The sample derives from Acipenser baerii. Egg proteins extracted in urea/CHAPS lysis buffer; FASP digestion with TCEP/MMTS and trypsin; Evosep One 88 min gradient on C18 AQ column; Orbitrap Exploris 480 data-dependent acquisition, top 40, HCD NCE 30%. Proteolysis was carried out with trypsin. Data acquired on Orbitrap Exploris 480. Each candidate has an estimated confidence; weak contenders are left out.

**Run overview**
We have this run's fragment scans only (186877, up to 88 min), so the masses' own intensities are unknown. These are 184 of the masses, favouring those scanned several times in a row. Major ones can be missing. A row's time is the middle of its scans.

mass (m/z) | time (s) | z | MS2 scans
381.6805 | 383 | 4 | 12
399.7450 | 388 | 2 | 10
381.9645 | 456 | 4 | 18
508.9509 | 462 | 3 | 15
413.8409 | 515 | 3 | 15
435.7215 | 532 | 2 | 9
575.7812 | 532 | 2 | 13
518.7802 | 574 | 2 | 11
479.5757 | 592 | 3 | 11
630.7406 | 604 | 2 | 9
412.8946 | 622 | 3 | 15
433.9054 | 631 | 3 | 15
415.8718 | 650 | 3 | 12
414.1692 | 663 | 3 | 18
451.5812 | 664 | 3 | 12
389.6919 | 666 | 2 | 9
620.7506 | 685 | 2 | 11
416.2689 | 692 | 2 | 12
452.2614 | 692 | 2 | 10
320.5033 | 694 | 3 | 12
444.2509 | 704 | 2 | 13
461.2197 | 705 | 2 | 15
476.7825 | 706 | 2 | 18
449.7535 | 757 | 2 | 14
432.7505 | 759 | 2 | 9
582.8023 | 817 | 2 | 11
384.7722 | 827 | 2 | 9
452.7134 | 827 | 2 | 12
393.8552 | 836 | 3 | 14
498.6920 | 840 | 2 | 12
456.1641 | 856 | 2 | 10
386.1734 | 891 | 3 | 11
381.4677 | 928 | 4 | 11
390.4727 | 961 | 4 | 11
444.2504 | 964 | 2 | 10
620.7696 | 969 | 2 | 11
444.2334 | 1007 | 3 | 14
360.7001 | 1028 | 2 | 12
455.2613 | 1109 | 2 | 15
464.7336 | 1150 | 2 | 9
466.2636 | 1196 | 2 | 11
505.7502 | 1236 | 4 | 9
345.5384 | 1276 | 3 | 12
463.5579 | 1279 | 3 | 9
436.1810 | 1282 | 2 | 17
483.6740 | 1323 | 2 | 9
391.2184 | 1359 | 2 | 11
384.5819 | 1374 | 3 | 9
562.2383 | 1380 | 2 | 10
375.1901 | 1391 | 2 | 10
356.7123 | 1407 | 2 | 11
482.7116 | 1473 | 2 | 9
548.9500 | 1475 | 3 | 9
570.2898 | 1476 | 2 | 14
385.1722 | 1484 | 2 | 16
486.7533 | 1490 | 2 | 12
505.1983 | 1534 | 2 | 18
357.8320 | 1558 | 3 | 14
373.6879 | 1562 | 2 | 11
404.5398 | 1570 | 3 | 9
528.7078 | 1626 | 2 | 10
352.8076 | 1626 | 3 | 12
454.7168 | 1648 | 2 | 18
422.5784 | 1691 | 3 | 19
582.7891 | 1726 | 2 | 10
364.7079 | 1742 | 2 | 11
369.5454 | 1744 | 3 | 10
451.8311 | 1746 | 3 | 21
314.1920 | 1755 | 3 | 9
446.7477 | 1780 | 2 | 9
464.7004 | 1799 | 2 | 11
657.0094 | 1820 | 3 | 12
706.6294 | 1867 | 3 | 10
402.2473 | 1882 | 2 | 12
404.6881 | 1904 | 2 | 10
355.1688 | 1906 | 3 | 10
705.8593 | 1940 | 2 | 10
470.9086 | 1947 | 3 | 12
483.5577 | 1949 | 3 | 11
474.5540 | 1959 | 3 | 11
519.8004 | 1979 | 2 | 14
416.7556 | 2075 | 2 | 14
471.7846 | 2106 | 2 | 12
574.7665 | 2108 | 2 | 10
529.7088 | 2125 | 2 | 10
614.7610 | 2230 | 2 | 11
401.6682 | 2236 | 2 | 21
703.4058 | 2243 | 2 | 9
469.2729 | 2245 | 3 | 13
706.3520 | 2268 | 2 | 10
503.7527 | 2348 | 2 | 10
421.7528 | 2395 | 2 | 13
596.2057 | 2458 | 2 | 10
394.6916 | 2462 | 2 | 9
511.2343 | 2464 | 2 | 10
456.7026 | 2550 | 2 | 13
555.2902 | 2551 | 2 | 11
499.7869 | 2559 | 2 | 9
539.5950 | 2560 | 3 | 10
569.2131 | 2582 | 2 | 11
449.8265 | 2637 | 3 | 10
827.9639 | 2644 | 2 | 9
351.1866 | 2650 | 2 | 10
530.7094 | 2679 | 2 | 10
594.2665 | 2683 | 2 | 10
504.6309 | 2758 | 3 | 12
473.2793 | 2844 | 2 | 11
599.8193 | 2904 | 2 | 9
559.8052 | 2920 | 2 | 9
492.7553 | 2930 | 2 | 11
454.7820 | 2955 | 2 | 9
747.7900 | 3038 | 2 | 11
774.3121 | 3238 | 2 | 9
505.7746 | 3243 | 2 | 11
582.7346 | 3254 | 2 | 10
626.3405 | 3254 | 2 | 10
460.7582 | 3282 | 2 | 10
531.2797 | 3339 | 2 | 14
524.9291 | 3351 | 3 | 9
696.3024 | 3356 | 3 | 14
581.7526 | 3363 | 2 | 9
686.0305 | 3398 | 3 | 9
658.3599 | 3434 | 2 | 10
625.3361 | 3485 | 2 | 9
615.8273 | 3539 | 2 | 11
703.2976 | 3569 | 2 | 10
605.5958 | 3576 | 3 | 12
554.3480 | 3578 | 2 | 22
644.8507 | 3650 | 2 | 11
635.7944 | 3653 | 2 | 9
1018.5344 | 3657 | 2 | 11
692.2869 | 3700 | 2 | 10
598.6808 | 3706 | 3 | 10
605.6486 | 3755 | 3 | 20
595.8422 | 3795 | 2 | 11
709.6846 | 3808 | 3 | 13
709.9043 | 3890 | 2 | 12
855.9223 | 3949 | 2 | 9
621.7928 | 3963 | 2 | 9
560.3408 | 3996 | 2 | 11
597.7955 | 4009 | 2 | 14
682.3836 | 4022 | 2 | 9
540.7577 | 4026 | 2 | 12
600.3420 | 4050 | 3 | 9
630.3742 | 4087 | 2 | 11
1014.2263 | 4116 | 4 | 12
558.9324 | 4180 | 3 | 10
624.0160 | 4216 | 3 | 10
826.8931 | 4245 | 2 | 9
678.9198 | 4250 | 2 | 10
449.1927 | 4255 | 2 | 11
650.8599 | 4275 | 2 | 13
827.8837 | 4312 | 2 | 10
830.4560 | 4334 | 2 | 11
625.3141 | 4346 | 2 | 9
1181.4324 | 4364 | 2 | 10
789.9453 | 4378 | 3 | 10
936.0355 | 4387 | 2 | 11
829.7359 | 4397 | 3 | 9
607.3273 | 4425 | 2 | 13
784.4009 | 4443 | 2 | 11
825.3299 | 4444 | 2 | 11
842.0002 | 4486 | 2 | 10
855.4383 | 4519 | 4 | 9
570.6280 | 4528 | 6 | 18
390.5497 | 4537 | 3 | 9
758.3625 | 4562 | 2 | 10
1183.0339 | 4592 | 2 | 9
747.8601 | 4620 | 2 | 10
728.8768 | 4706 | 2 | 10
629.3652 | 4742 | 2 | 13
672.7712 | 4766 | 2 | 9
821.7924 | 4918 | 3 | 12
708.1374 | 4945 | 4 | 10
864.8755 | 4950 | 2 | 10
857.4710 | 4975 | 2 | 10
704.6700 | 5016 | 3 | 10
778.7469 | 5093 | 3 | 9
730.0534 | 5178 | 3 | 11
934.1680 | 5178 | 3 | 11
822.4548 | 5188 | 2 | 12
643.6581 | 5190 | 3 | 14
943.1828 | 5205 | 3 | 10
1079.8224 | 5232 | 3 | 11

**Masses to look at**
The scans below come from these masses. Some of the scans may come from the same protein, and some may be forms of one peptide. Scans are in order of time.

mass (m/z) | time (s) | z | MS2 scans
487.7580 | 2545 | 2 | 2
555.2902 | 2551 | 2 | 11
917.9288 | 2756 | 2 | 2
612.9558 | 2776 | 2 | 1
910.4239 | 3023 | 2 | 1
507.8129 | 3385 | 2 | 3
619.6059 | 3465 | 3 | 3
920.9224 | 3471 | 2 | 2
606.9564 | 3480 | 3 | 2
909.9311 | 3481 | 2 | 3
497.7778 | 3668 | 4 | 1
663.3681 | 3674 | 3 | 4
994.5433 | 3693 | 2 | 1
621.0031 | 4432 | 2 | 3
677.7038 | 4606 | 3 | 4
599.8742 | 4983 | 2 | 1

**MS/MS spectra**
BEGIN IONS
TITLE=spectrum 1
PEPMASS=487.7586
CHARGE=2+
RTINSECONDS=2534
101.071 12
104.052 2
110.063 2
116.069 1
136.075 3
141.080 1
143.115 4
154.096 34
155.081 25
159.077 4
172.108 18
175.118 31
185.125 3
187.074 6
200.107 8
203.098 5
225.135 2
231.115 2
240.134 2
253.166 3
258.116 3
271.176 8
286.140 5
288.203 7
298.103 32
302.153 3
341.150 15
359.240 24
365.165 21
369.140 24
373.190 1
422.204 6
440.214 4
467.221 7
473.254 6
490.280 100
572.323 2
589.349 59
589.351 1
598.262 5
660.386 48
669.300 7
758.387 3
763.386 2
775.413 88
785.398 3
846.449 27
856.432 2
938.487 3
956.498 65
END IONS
Putative IDs:
#1 QADAVMALR (99%)
Source protein: Vitellogenin (EOD39_12989, A0A662YPP2, Acipenser ruthenus)
Annotated peaks: 101.07 a1, 104.05 immonium M, 172.11 a2, 175.12 y1, 231.12 internal VM, 271.18 y2-NH3, 286.14 internal DAV, 288.20 y2, 298.10 b3-NH3, 302.15 internal AVM, 359.24 y3, 369.14 b4-NH3, 373.19 internal AVMA, 467.22 b5-H2O, 473.25 y4-NH3, 490.28 y4, 572.32 y5-NH3, 589.35 y5, 598.26 b6-H2O, 660.39 y6, 669.30 b7-H2O, 758.39 y7-NH3, 775.41 y7, 846.45 y8

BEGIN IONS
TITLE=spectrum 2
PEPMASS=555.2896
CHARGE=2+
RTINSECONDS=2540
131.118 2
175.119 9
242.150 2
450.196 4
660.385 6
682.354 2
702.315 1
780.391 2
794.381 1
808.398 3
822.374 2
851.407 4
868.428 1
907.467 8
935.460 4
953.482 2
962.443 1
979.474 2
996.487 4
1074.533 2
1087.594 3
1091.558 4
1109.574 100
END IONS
Putative IDs:
#1 IQADAVMALR plus a sodium ion in place of a proton (+21.982 Da), site not determined (90%)
Source protein: Vitellogenin (EOD39_12989, A0A662YPP2, Acipenser ruthenus)
Annotated peaks: 175.12 y1, 242.15 b2, 450.20 b4, 660.39 y6, 794.38 a8, 822.37 b8, 851.41 y8-NH3, 868.43 y8, 907.47 a9, 935.46 b9, 979.47 y9-NH3, 996.49 y9, 1109.57 precursor

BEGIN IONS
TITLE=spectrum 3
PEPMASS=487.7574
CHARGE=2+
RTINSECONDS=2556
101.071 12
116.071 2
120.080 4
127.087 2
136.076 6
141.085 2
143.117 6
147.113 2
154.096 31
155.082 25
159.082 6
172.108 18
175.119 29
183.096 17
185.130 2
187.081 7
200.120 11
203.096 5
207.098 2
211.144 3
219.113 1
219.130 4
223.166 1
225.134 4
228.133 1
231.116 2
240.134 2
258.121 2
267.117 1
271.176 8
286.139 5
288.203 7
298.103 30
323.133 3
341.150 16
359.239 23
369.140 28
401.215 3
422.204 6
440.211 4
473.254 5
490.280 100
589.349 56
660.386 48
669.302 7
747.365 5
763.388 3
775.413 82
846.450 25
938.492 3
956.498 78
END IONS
Same precursor as scan 1 and at about the same time. Recurring here: scan 1's y1, y2, y3, y4, y5, y6, y7 and y8.
Putative IDs:
#1 QADAVMALR (99%)
Source protein: Vitellogenin (EOD39_12989, A0A662YPP2, Acipenser ruthenus)
Annotated peaks: 101.07 a1, 172.11 a2, 175.12 y1, 185.13 internal AL, 231.12 internal VM, 271.18 y2-NH3, 286.14 internal DAV, 288.20 y2, 298.10 b3-NH3, 359.24 y3, 369.14 b4-NH3, 473.25 y4-NH3, 490.28 y4, 589.35 y5, 660.39 y6, 669.30 b7-H2O, 775.41 y7, 846.45 y8

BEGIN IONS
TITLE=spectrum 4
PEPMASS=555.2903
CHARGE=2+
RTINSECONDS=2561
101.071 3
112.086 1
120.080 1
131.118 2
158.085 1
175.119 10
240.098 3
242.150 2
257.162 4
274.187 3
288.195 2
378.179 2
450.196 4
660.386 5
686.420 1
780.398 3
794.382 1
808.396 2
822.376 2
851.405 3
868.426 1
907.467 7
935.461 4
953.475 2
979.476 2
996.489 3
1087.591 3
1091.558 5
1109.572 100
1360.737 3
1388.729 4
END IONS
Same precursor as scan 2 and at about the same time. Shared peaks include scan 2's b2, b4, b8, b9, y1, y6, y8 and y9.
Putative IDs:
#1 IQADAVMALR plus a sodium ion in place of a proton (+21.982 Da), site not determined (90%)
Source protein: Vitellogenin (EOD39_12989, A0A662YPP2, Acipenser ruthenus)
Annotated peaks: 101.07 immonium Q, 112.09 immonium R-NH3, 175.12 y1, 242.15 b2, 450.20 b4, 660.39 y6, 794.38 a8, 822.38 b8, 851.41 y8-NH3, 868.43 y8, 907.47 a9, 935.46 b9, 996.49 y9, 1109.57 precursor

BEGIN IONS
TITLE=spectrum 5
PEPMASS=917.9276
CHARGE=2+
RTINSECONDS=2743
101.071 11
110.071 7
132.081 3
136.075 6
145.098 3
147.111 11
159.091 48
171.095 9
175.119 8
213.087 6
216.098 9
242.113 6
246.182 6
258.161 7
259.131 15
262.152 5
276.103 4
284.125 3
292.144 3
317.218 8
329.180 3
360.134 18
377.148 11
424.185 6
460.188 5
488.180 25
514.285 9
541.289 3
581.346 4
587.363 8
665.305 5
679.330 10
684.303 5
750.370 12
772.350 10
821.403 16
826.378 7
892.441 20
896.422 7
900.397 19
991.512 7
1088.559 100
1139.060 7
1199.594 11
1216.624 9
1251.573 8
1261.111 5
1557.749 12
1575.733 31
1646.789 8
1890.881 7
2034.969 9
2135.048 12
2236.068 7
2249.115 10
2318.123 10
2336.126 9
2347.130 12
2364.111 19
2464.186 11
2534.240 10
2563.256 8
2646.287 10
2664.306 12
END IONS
Putative IDs:
#1 STAPDM[+15.9949]QPVAAAC[+45.9877]NVAVK (99%)
Source protein: Vitellogenin (EOD39_12989, A0A662YPP2, Acipenser ruthenus)
Annotated peaks: 101.07 immonium Q, 147.11 y1, 242.11 b3-H2O, 246.18 y2, 284.13 internal APD, 317.22 y3, 488.18 internal PDM[+15.9949]Q, 679.33 y6, 684.30 internal PDM[+15.9949]QPV, 750.37 y7, 821.40 y8, 892.44 y9, 991.51 y10, 1088.56 y11, 1199.59 y12-NH3, 1216.62 y12, 1557.75 y15-H2O, 1575.73 y15, 1646.79 y16

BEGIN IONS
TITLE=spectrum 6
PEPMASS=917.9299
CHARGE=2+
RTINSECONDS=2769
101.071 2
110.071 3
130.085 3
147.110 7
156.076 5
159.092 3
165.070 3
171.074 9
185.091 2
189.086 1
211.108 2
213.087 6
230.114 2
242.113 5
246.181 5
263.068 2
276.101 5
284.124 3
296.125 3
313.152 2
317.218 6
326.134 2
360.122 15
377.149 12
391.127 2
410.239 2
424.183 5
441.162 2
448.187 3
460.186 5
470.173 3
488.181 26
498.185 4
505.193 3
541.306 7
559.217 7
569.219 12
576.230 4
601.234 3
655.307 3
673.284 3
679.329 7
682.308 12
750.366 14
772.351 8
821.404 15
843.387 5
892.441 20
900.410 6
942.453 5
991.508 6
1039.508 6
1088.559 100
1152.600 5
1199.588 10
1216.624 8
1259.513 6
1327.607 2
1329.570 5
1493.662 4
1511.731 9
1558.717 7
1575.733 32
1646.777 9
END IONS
Same precursor as scan 5 and at about the same time. Shared peaks include scan 5's y7, y8, y9, y10, y11, y12, y15 and y16.
Putative IDs:
#1 STAPDM[+15.9949]QPVAAAC[+45.9877]NVAVK (99%)
Source protein: Vitellogenin (EOD39_12989, A0A662YPP2, Acipenser ruthenus)
Annotated peaks: 101.07 immonium Q, 130.09 y1-NH3, 147.11 y1, 171.07 b2-H2O, 185.09 internal PD-CO, 189.09 b2, 213.09 internal PD, 242.11 b3-H2O, 246.18 y2, 263.07 internal DM[+15.9949], 276.10 internal M[+15.9949]Q, 284.12 internal APD, 317.22 y3, 360.12 internal PDM[+15.9949], 391.13 internal DM[+15.9949]Q, 410.24 internal PVAAA, 488.18 internal PDM[+15.9949]Q, 601.23 b6-H2O, 679.33 y6, 750.37 y7, 821.40 y8, 892.44 y9, 991.51 y10, 1088.56 y11, 1199.59 y12-NH3, 1216.62 y12, 1511.73 y15-CH4SO, 1558.72 y15-NH3, 1575.73 y15, 1646.78 y16

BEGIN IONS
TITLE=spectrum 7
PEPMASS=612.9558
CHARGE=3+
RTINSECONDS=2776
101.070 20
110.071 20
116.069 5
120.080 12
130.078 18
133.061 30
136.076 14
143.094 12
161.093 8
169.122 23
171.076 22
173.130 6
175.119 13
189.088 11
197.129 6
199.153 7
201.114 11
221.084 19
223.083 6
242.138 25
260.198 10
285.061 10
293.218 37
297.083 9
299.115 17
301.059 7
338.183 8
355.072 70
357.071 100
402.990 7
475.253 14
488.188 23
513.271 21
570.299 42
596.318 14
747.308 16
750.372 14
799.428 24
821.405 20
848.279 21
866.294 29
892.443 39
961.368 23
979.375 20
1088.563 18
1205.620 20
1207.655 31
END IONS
Putative IDs:
#1 STAPDM[+15.9949]QPVAAAC[+45.9877]NVAVK picked at isotope +2 (90%)
Source protein: Vitellogenin (EOD39_12989, A0A662YPP2, Acipenser ruthenus)
Annotated peaks: 101.07 immonium Q, 161.09 a2, 171.08 b2-H2O, 189.09 b2, 747.31 b7, 750.37 y7, 821.41 y8, 892.44 y9, 1088.56 y11

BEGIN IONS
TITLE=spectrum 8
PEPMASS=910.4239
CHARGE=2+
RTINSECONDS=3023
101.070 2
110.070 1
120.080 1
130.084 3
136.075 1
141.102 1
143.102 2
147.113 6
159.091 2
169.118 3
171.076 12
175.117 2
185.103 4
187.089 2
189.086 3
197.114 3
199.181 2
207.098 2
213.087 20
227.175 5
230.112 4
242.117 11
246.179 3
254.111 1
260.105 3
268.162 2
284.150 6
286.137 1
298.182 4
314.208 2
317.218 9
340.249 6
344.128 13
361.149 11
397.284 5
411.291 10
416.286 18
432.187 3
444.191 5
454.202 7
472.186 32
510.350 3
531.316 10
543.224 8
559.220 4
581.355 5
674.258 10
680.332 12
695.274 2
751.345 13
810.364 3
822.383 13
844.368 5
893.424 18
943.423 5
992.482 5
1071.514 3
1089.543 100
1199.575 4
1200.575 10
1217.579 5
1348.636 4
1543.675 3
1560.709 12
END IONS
Compared with scan 5, this peptide measures about 15.01 Da lighter. The peaks in common include scan 5's y1, y2 and y3. Shifted by that mass: that scan's y15 to 1560.71.
Putative IDs:
#1 STAPDMQPVAAAC[+45.9877]N[+0.9840]VAVK (99%)
Source protein: Vitellogenin (EOD39_12989, A0A662YPP2, Acipenser ruthenus)
Annotated peaks: 101.07 immonium Q, 147.11 y1, 171.08 b2-H2O, 189.09 b2, 213.09 internal PD, 242.12 b3-H2O, 246.18 y2, 260.11 internal MQ, 286.14 internal N[+0.9840]VA, 317.22 y3, 344.13 internal PDM, 416.29 y4, 472.19 internal PDMQ, 531.32 y5, 751.35 y7, 822.38 y8, 893.42 y9, 992.48 y10, 1089.54 y11, 1200.58 y12-NH3, 1217.58 y12, 1348.64 y13, 1543.68 y15-NH3, 1560.71 y15

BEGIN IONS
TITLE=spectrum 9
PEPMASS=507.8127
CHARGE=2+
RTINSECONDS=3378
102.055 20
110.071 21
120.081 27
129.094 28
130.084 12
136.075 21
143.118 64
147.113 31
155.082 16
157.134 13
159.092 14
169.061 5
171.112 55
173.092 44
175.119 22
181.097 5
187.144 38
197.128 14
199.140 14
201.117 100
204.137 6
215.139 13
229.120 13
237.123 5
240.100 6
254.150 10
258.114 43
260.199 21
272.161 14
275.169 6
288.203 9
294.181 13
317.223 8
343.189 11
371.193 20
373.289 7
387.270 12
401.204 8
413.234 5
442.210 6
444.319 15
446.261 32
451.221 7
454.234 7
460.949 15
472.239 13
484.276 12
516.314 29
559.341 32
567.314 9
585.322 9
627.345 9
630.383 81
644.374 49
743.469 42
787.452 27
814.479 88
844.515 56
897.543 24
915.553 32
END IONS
Putative IDs:
#1 VATLADALLK (99%)
Source protein: Vitellogenin (EOD39_12989, A0A662YPP2, Acipenser ruthenus)
Annotated peaks: 130.08 y1-NH3, 143.12 a2, 147.11 y1, 171.11 b2, 254.15 b3-H2O, 260.20 y2, 272.16 b3, 371.19 internal LADA, 401.20 internal TLAD, 444.32 y4, 559.34 y5, 630.38 y6, 743.47 y7, 844.52 y8, 897.54 y9-H2O, 915.55 y9

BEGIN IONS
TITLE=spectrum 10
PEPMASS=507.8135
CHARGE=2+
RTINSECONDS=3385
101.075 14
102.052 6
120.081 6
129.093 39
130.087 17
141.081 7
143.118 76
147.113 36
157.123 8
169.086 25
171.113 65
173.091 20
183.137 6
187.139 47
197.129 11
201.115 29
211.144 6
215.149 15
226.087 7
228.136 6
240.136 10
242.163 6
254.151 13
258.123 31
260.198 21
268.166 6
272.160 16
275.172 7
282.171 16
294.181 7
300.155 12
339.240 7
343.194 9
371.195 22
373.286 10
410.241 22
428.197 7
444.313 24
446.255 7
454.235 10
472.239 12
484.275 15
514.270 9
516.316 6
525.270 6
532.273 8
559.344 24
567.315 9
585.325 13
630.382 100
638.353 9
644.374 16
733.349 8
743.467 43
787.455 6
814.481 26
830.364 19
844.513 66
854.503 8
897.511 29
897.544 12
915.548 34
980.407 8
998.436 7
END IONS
Same precursor as scan 9 and at about the same time. Shared peaks include scan 9's y1, y2, y4, y5, y6, y7, y8 and y9.
Putative IDs:
#1 VATLADALLK (99%)
Source protein: Vitellogenin (EOD39_12989, A0A662YPP2, Acipenser ruthenus)
Annotated peaks: 130.09 y1-NH3, 143.12 a2, 147.11 y1, 171.11 b2, 173.09 internal AT, 254.15 b3-H2O, 260.20 y2, 272.16 b3, 300.16 internal LAD, 371.20 internal LADA, 444.31 y4, 559.34 y5, 630.38 y6, 743.47 y7, 844.51 y8, 897.54 y9-H2O, 915.55 y9

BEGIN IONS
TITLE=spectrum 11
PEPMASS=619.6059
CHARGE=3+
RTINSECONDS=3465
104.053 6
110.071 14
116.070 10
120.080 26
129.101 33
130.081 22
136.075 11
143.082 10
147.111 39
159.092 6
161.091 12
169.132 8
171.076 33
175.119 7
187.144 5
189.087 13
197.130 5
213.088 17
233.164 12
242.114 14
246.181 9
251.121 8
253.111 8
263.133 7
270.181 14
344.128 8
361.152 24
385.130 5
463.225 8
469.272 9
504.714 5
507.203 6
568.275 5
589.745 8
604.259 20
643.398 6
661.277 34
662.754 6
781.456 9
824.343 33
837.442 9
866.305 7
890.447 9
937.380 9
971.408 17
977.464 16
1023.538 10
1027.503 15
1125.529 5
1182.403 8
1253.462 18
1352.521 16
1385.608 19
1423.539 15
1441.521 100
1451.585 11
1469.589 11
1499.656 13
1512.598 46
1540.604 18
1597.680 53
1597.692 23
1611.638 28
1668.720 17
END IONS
Putative IDs:
#1 STAPDMQPVAAAC[+45.9877]NVAVK, carrying a calcium ion in place of two protons (+37.947 Da) at an undetermined site (40%)
Source protein: Vitellogenin (EOD39_12989, A0A662YPP2, Acipenser ruthenus), if the peptide is right
Annotated peaks: 104.05 immonium M, 129.10 y1-H2O, 147.11 y1, 161.09 a2, 171.08 b2-H2O, 189.09 b2, 242.11 b3-H2O, 246.18 y2, 270.18 internal VAV, 866.31 b8, 1441.52 b14, 1512.60 a15, 1540.60 b15, 1597.68 y15, 1611.64 b16, 1668.72 y16

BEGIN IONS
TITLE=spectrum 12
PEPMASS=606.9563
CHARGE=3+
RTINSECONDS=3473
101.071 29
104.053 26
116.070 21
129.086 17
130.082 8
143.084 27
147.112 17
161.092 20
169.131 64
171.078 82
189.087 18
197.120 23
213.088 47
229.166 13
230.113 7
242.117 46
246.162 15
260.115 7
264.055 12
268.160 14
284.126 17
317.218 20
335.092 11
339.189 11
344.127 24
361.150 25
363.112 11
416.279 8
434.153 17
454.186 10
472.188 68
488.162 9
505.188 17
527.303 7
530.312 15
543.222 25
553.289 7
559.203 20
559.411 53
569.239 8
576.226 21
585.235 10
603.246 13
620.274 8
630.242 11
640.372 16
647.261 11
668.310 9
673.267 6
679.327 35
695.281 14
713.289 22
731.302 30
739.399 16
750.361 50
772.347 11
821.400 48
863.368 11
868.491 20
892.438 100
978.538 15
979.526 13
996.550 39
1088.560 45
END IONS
Against scan 8, the neutral mass is about 0.99 Da lighter. Recurring here: scan 8's b2, y1 and y3. Moved by the same mass: that scan's y7 to 750.36, y8 to 821.40, y9 to 892.44, y11 to 1088.56.
Putative IDs:
#1 STAPDMQPVAAAC[+45.9877]NVAVK (99%)
Source protein: Vitellogenin (EOD39_12989, A0A662YPP2, Acipenser ruthenus)
Annotated peaks: 101.07 immonium Q, 104.05 immonium M, 147.11 y1, 161.09 a2, 171.08 b2-H2O, 189.09 b2, 213.09 internal PD, 284.13 internal APD, 317.22 y3, 344.13 internal PDM, 434.15 internal AC[+45.9877]NV, 472.19 internal PDMQ, 569.24 internal PDMQP, 585.24 b6-H2O, 603.25 b6, 668.31 internal PDMQPV, 679.33 y6, 713.29 b7-H2O, 731.30 b7, 750.36 y7, 821.40 y8, 892.44 y9, 1088.56 y11

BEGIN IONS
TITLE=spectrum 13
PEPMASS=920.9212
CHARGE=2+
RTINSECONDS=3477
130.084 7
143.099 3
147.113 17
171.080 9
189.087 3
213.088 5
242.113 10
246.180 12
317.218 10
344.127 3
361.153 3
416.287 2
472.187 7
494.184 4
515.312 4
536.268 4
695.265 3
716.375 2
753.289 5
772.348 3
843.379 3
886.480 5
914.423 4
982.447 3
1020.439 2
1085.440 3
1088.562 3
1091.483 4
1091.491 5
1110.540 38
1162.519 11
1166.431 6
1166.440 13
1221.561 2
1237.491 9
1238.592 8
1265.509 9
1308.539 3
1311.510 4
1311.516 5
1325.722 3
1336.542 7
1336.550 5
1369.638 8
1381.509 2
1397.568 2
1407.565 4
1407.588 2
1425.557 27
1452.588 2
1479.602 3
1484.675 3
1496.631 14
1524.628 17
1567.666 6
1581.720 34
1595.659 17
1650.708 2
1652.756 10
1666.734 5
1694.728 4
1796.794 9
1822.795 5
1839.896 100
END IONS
Against scan 12, this peptide measures about 21.98 Da heavier. Shared peaks include that scan's b2, y1, y3 and y11. Moved by the same mass: that scan's b7 to 753.29.
Putative IDs:
#1 STAPDMQPVAAAC[+45.9877]NVAVK + a sodium ion in place of a proton (+21.982 Da) (site open) (90%)
Source protein: Vitellogenin (EOD39_12989, A0A662YPP2, Acipenser ruthenus)
Annotated peaks: 130.08 y1-NH3, 147.11 y1, 189.09 b2, 242.11 b3-H2O, 246.18 y2, 317.22 y3, 416.29 y4, 494.18 b5, 536.27 y11-NH3++, 753.29 b7, 1020.44 b10, 1088.56 y11, 1091.48 b11, 1162.52 b12, 1311.52 b13, 1397.57 a14, 1425.56 b14, 1484.68 y14, 1496.63 a15, 1524.63 b15, 1567.67 a16, 1581.72 y15, 1595.66 b16, 1652.76 y16, 1666.73 a17, 1694.73 b17

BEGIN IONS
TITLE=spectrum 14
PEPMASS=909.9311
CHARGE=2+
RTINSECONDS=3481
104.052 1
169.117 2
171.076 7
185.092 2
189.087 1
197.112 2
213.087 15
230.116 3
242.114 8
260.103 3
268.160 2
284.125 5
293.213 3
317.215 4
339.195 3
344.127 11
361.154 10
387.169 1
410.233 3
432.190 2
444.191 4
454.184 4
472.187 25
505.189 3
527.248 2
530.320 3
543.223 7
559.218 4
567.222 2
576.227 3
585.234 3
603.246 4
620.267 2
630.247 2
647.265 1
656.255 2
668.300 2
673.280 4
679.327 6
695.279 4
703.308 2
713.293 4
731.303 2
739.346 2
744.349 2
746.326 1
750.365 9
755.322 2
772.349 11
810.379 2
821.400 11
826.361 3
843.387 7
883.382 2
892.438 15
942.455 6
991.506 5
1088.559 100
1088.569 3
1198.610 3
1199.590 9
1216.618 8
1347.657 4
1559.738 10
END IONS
Same neutral mass as scan 12, at another charge and at about the same time. The peaks in common include scan 12's b6, b7, y3, y6, y7, y8, y9 and y11.
Putative IDs:
#1 STAPDMQPVAAAC[+45.9877]NVAVK (99%)
Source protein: Vitellogenin (EOD39_12989, A0A662YPP2, Acipenser ruthenus)
Annotated peaks: 104.05 immonium M, 171.08 b2-H2O, 185.09 internal PD-CO, 189.09 b2, 213.09 internal PD, 242.11 b3-H2O, 284.13 internal APD, 317.22 y3, 344.13 internal PDM, 472.19 internal PDMQ, 585.23 b6-H2O, 603.25 b6, 679.33 y6, 703.31 a7, 713.29 b7-H2O, 731.30 b7, 750.37 y7, 821.40 y8, 892.44 y9, 991.51 y10, 1088.56 y11, 1199.59 y12-NH3, 1216.62 y12, 1347.66 y13, 1559.74 y15

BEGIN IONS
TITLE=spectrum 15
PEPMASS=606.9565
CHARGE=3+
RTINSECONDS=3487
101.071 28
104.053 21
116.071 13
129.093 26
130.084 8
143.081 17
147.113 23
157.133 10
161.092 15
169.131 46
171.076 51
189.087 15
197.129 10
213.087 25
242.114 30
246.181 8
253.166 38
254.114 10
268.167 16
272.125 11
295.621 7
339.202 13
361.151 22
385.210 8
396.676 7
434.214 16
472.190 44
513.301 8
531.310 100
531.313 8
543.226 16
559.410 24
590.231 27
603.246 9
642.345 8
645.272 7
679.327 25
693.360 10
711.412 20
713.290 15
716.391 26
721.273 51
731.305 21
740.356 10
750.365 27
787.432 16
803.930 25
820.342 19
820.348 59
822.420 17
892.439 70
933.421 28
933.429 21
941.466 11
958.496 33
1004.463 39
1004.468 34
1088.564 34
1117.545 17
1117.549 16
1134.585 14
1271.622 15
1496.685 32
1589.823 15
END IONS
Same neutral mass as scan 14, in a different charge state and at about the same time. The peaks in common include scan 14's b2, b6, b7, y6, y7, y9 and y11.
Putative IDs:
#1 STAPDMQPVAAAC[+45.9877]NVAVK (90%)
Source protein: Vitellogenin (EOD39_12989, A0A662YPP2, Acipenser ruthenus)
Annotated peaks: 101.07 immonium Q, 104.05 immonium M, 130.08 y1-NH3, 147.11 y1, 161.09 a2, 171.08 b2-H2O, 189.09 b2, 242.11 b3-H2O, 246.18 y2, 268.17 internal PVA, 339.20 internal PVAA, 472.19 internal PDMQ, 513.30 y5-NH3, 603.25 b6, 679.33 y6, 713.29 b7-H2O, 731.31 b7, 750.37 y7, 892.44 y9, 1088.56 y11

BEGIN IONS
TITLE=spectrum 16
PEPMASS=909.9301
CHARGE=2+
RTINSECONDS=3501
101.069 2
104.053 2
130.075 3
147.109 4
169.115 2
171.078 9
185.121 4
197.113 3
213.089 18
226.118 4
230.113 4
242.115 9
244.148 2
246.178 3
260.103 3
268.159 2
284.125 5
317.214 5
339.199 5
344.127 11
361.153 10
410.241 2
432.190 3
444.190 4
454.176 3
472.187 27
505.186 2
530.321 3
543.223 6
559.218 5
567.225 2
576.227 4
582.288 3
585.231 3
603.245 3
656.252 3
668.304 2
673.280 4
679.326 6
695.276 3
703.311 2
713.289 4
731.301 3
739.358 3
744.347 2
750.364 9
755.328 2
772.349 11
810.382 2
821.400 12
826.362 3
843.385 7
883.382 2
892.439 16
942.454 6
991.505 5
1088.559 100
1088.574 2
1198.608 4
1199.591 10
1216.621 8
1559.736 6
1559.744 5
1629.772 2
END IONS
The same neutral mass as scan 12, at another charge and at about the same time. The peaks in common include scan 12's b6, b7, y3, y6, y7, y8, y9 and y11.
Putative IDs:
#1 STAPDMQPVAAAC[+45.9877]NVAVK (99%)
Source protein: Vitellogenin (EOD39_12989, A0A662YPP2, Acipenser ruthenus)
Annotated peaks: 104.05 immonium M, 171.08 b2-H2O, 213.09 internal PD, 226.12 internal QP, 242.12 b3-H2O, 246.18 y2, 284.13 internal APD, 317.21 y3, 344.13 internal PDM, 410.24 internal PVAAA, 472.19 internal PDMQ, 585.23 b6-H2O, 603.25 b6, 668.30 internal PDMQPV, 679.33 y6, 703.31 a7, 713.29 b7-H2O, 731.30 b7, 750.36 y7, 821.40 y8, 892.44 y9, 991.51 y10, 1088.56 y11, 1199.59 y12-NH3, 1216.62 y12, 1559.74 y15

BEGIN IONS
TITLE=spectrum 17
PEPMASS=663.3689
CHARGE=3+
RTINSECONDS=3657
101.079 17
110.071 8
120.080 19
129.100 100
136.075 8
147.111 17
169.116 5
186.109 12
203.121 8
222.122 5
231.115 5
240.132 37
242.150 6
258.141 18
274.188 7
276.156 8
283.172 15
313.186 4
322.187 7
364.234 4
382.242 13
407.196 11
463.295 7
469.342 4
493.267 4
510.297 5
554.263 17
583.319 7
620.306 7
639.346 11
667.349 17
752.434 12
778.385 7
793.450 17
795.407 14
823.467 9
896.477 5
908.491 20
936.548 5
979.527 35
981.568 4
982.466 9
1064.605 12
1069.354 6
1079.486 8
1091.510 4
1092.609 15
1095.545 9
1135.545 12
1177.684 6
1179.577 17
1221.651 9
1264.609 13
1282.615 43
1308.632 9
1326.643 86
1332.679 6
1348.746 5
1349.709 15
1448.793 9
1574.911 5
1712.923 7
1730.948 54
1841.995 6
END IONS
Putative IDs:
#1 KEPGKVQEIALQIFMEK (99%)
Source protein: Vitellogenin (EOD39_12989, A0A662YPP2, Acipenser ruthenus)
Annotated peaks: 120.08 immonium F, 147.11 y1, 240.13 b2-H2O, 258.14 b2, 276.16 y2, 313.19 internal ALQ, 382.24 internal PGKV, 407.20 y3, 554.26 y4, 639.35 internal PGKVQE, 667.35 y5, 778.39 y6-NH3, 795.41 y6, 896.48 b8, 908.49 y7, 979.53 y8, 1092.61 y9, 1221.65 y10, 1332.68 y11-NH3, 1349.71 y11, 1448.79 y12, 1712.92 b15, 1730.95 y15, 1842.00 b16

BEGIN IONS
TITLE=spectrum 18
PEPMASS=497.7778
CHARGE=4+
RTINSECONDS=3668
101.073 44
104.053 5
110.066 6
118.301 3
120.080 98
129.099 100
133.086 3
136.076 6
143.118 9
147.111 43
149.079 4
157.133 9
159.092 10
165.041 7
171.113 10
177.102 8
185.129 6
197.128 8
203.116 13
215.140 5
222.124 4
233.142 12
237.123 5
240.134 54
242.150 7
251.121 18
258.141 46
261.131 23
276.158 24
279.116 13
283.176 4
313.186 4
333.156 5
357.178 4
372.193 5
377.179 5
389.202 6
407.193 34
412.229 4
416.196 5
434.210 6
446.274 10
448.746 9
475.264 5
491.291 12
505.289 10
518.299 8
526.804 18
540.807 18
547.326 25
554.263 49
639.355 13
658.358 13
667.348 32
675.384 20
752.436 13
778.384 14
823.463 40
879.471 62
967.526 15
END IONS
Same neutral mass as scan 17, in a different charge state and at about the same time. Recurring here: that scan's b2, y1, y2, y3, y4 and y5.
Putative IDs:
#1 KEPGKVQEIALQIFMEK (99%)
Source protein: Vitellogenin (EOD39_12989, A0A662YPP2, Acipenser ruthenus)
Annotated peaks: 104.05 immonium M, 120.08 immonium F, 147.11 y1, 157.13 internal IA-CO, 185.13 internal IA, 240.13 b2-H2O, 242.15 internal LQ, 251.12 internal FM-CO, 258.14 b2, 276.16 y2, 279.12 internal FM, 283.18 internal PGK, 313.19 internal ALQ, 357.18 internal VQE, 389.20 y6-H2O++, 407.19 y3, 448.75 b8++, 505.29 b9++, 540.81 b10++, 554.26 y4, 667.35 y5, 778.38 y6-NH3, 879.47 b8-NH3

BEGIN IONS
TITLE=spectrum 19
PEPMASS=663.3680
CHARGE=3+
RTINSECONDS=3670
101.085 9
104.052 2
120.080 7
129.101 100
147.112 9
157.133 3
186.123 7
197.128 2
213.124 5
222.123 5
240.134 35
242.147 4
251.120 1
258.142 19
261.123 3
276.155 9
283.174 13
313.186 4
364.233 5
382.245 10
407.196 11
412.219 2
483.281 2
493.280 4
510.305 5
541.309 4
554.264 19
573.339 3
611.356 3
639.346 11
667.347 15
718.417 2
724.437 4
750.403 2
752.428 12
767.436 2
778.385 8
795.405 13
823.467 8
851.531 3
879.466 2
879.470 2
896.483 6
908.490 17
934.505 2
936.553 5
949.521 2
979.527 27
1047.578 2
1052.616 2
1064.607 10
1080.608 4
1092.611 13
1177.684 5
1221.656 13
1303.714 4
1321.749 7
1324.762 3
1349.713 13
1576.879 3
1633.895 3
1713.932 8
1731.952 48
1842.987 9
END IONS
Same neutral mass as scan 18, in a different charge state and at about the same time. Shared peaks include that scan's b2, y1, y2, y3, y4 and y5.
Putative IDs:
#1 KEPGKVQEIALQIFMEK (99%)
Source protein: Vitellogenin (EOD39_12989, A0A662YPP2, Acipenser ruthenus)
Annotated peaks: 104.05 immonium M, 120.08 immonium F, 129.10 y1-H2O, 147.11 y1, 186.12 internal GK, 240.13 b2-H2O, 258.14 b2, 276.16 y2, 283.17 internal PGK, 313.19 internal ALQ, 382.25 internal PGKV, 407.20 y3, 412.22 b4, 510.31 internal PGKVQ, 554.26 y4, 639.35 internal PGKVQE, 667.35 y5, 767.44 b7, 778.39 y6-NH3, 795.41 y6, 896.48 b8, 908.49 y7, 979.53 y8, 1052.62 a10, 1080.61 b10, 1092.61 y9, 1221.66 y10, 1321.75 b12, 1349.71 y11, 1576.88 y13, 1633.90 y14, 1713.93 y15-NH3

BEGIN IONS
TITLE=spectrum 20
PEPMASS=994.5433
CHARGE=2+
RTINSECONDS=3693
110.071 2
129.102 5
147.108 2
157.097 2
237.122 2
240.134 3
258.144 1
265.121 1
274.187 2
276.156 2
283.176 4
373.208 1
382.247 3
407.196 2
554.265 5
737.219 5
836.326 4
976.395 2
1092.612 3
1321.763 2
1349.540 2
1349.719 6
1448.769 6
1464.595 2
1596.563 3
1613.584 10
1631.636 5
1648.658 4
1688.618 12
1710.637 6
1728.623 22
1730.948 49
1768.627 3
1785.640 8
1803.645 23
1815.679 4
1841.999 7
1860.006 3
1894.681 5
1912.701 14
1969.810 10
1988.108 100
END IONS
Same neutral mass as scan 18, at another charge and at about the same time. The peaks in common include that scan's b2, y2, y3 and y4.
Putative IDs:
#1 KEPGKVQEIALQIFMEK (99%)
Source protein: Vitellogenin (EOD39_12989, A0A662YPP2, Acipenser ruthenus)
Annotated peaks: 129.10 y1-H2O, 240.13 b2-H2O, 258.14 b2, 276.16 y2, 283.18 internal PGK, 382.25 internal PGKV, 407.20 y3, 554.27 y4, 1092.61 y9, 1321.76 b12, 1349.72 y11, 1448.77 y12, 1730.95 y15, 1842.00 b16, 1860.01 y16

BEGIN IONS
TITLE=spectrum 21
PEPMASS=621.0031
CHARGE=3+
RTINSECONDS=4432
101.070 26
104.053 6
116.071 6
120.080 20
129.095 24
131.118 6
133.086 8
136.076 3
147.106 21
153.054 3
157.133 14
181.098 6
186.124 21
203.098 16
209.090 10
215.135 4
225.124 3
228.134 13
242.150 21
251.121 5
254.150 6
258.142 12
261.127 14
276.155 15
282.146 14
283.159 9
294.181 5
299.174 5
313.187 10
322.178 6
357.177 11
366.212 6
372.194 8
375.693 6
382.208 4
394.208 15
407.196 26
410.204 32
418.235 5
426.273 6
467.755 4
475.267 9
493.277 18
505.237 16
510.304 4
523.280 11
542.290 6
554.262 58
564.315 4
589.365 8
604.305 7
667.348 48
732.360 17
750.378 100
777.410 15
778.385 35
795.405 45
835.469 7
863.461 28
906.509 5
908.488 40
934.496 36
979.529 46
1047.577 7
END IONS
Putative IDs:
#1 EPGKVQEIALQIFMEK picked at isotope +1 (90%)
Source protein: Vitellogenin (EOD39_12989, A0A662YPP2, Acipenser ruthenus)
Annotated peaks: 101.07 immonium Q, 104.05 immonium M, 120.08 immonium F, 186.12 internal GK, 209.09 b2-H2O, 228.13 internal VQ, 242.15 internal LQ, 258.14 y2-H2O, 276.16 y2, 313.19 internal ALQ, 357.18 internal VQE, 375.69 b7-H2O++, 394.21 b4-H2O, 407.20 y3, 426.27 internal IALQ, 467.76 b9-H2O++, 493.28 b5-H2O, 510.30 internal PGKVQ, 554.26 y4, 667.35 y5, 750.38 b7-H2O, 778.39 y6-NH3, 795.41 y6, 863.46 b8-H2O, 908.49 y7, 934.50 b9-H2O, 979.53 y8, 1047.58 b10-H2O

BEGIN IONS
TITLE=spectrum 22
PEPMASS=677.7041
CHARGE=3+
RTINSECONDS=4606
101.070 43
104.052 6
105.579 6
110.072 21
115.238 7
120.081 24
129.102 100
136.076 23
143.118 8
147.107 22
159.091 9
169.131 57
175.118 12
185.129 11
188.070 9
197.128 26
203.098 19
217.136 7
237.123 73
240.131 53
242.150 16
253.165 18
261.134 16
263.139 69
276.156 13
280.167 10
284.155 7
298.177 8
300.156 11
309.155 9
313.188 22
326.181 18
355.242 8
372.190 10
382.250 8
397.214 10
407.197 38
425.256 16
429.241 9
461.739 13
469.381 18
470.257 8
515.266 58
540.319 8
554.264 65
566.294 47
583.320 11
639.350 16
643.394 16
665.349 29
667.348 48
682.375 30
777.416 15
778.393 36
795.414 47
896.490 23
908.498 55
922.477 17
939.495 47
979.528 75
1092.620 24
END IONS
Compared with scan 17, the neutral mass is about 43.01 Da heavier. Recurring here: scan 17's y2, y3, y4, y5, y6, y7, y8 and y9. Shifted by that mass: that scan's b8 to 939.50.
Putative IDs:
#1 KEPGK[+43.0058]VQEIALQIFMEK (75%)
#2 K[+43.0058]EPGKVQEIALQIFMEK (10%)
The site of the modification is ambiguous.
Source protein: Vitellogenin (EOD39_12989, A0A662YPP2, Acipenser ruthenus)
Annotated peaks (best match): 101.07 immonium Q, 104.05 immonium M, 120.08 immonium F, 129.10 y1-H2O, 185.13 internal IA, 240.13 b2-H2O, 242.15 internal LQ, 276.16 y2, 313.19 internal ALQ, 326.18 internal PGK[+43.0058], 397.21 b7-NH3++, 407.20 y3, 461.74 b8-NH3++, 470.26 b8++, 554.26 y4, 566.29 b5-NH3, 583.32 b5, 665.35 b6-NH3, 667.35 y5, 682.38 b6, 778.39 y6-NH3, 795.41 y6, 908.50 y7, 922.48 b8-NH3, 939.50 b8, 979.53 y8, 1092.62 y9

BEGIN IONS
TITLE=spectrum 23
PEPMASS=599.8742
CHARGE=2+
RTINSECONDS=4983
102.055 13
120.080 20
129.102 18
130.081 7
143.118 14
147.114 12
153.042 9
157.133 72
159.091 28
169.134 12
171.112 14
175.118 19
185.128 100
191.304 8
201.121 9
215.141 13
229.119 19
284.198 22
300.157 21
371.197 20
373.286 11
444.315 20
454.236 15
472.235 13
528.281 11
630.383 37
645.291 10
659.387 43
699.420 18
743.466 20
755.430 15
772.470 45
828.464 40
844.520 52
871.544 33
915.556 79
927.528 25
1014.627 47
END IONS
Compared with scan 10, the neutral mass is about 184.12 Da heavier. The peaks in common include that scan's y1, y4, y6, y7, y8 and y9.
Putative IDs:
#1 ALVATLADALLK (99%)
Source protein: Vitellogenin (EOD39_12989, A0A662YPP2, Acipenser ruthenus)
Annotated peaks: 129.10 y1-H2O, 143.12 internal VA-CO, 147.11 y1, 157.13 a2, 171.11 internal VA, 185.13 b2, 215.14 internal TL, 284.20 b3, 300.16 internal LAD, 371.20 internal LADA, 373.29 y3, 444.32 y4, 630.38 y6, 743.47 y7, 755.43 b8, 844.52 y8, 915.56 y9, 1014.63 y10

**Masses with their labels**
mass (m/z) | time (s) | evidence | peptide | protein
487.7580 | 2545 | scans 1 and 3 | QADAVMALR | Vitellogenin (A0A662YPP2)
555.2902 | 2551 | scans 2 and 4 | IQADAVMALR and a sodium ion in place of a proton (+21.982 Da), position not fixed by the fragments | Vitellogenin (A0A662YPP2)
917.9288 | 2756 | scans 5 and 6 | STAPDM[+15.9949]QPVAAAC[+45.9877]NVAVK | Vitellogenin (A0A662YPP2)
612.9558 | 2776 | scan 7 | STAPDM[+15.9949]QPVAAAC[+45.9877]NVAVK picked at isotope +2 | Vitellogenin (A0A662YPP2)
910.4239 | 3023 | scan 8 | STAPDMQPVAAAC[+45.9877]N[+0.9840]VAVK | Vitellogenin (A0A662YPP2)
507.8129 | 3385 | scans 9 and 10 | VATLADALLK | Vitellogenin (A0A662YPP2)
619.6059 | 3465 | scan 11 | STAPDMQPVAAAC[+45.9877]NVAVK with a calcium ion in place of two protons (+37.947 Da); the site is not settled (only a guess) | Vitellogenin (A0A662YPP2), if the peptide is right
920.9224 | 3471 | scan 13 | STAPDMQPVAAAC[+45.9877]NVAVK with a sodium ion in place of a proton (+21.982 Da) (unlocalised) | Vitellogenin (A0A662YPP2)
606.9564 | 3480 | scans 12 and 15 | STAPDMQPVAAAC[+45.9877]NVAVK | Vitellogenin (A0A662YPP2)
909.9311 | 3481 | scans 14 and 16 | STAPDMQPVAAAC[+45.9877]NVAVK | Vitellogenin (A0A662YPP2)
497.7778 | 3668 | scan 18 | KEPGKVQEIALQIFMEK | Vitellogenin (A0A662YPP2)
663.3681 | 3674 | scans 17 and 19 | KEPGKVQEIALQIFMEK | Vitellogenin (A0A662YPP2)
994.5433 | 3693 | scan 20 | KEPGKVQEIALQIFMEK | Vitellogenin (A0A662YPP2)
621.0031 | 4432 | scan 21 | EPGKVQEIALQIFMEK picked at isotope +1 | Vitellogenin (A0A662YPP2)
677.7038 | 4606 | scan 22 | KEPGK[+43.0058]VQEIALQIFMEK (site uncertain) | Vitellogenin (A0A662YPP2)
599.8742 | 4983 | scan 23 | ALVATLADALLK | Vitellogenin (A0A662YPP2)

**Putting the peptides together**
- Scans 1, 2, 3, 4, 5, 6, 7, 8, 9, 10, 12, 13, 14, 15, 16, 17, 18, 19, 20, 21, 22 and 23: 7 peptides of Vitellogenin (EOD39_12989, A0A662YPP2, Acipenser ruthenus). These scans cover residues 510-519, 524-540, 562-573 and 593-610 of its 1635 residues. Scan 11 may belong here too.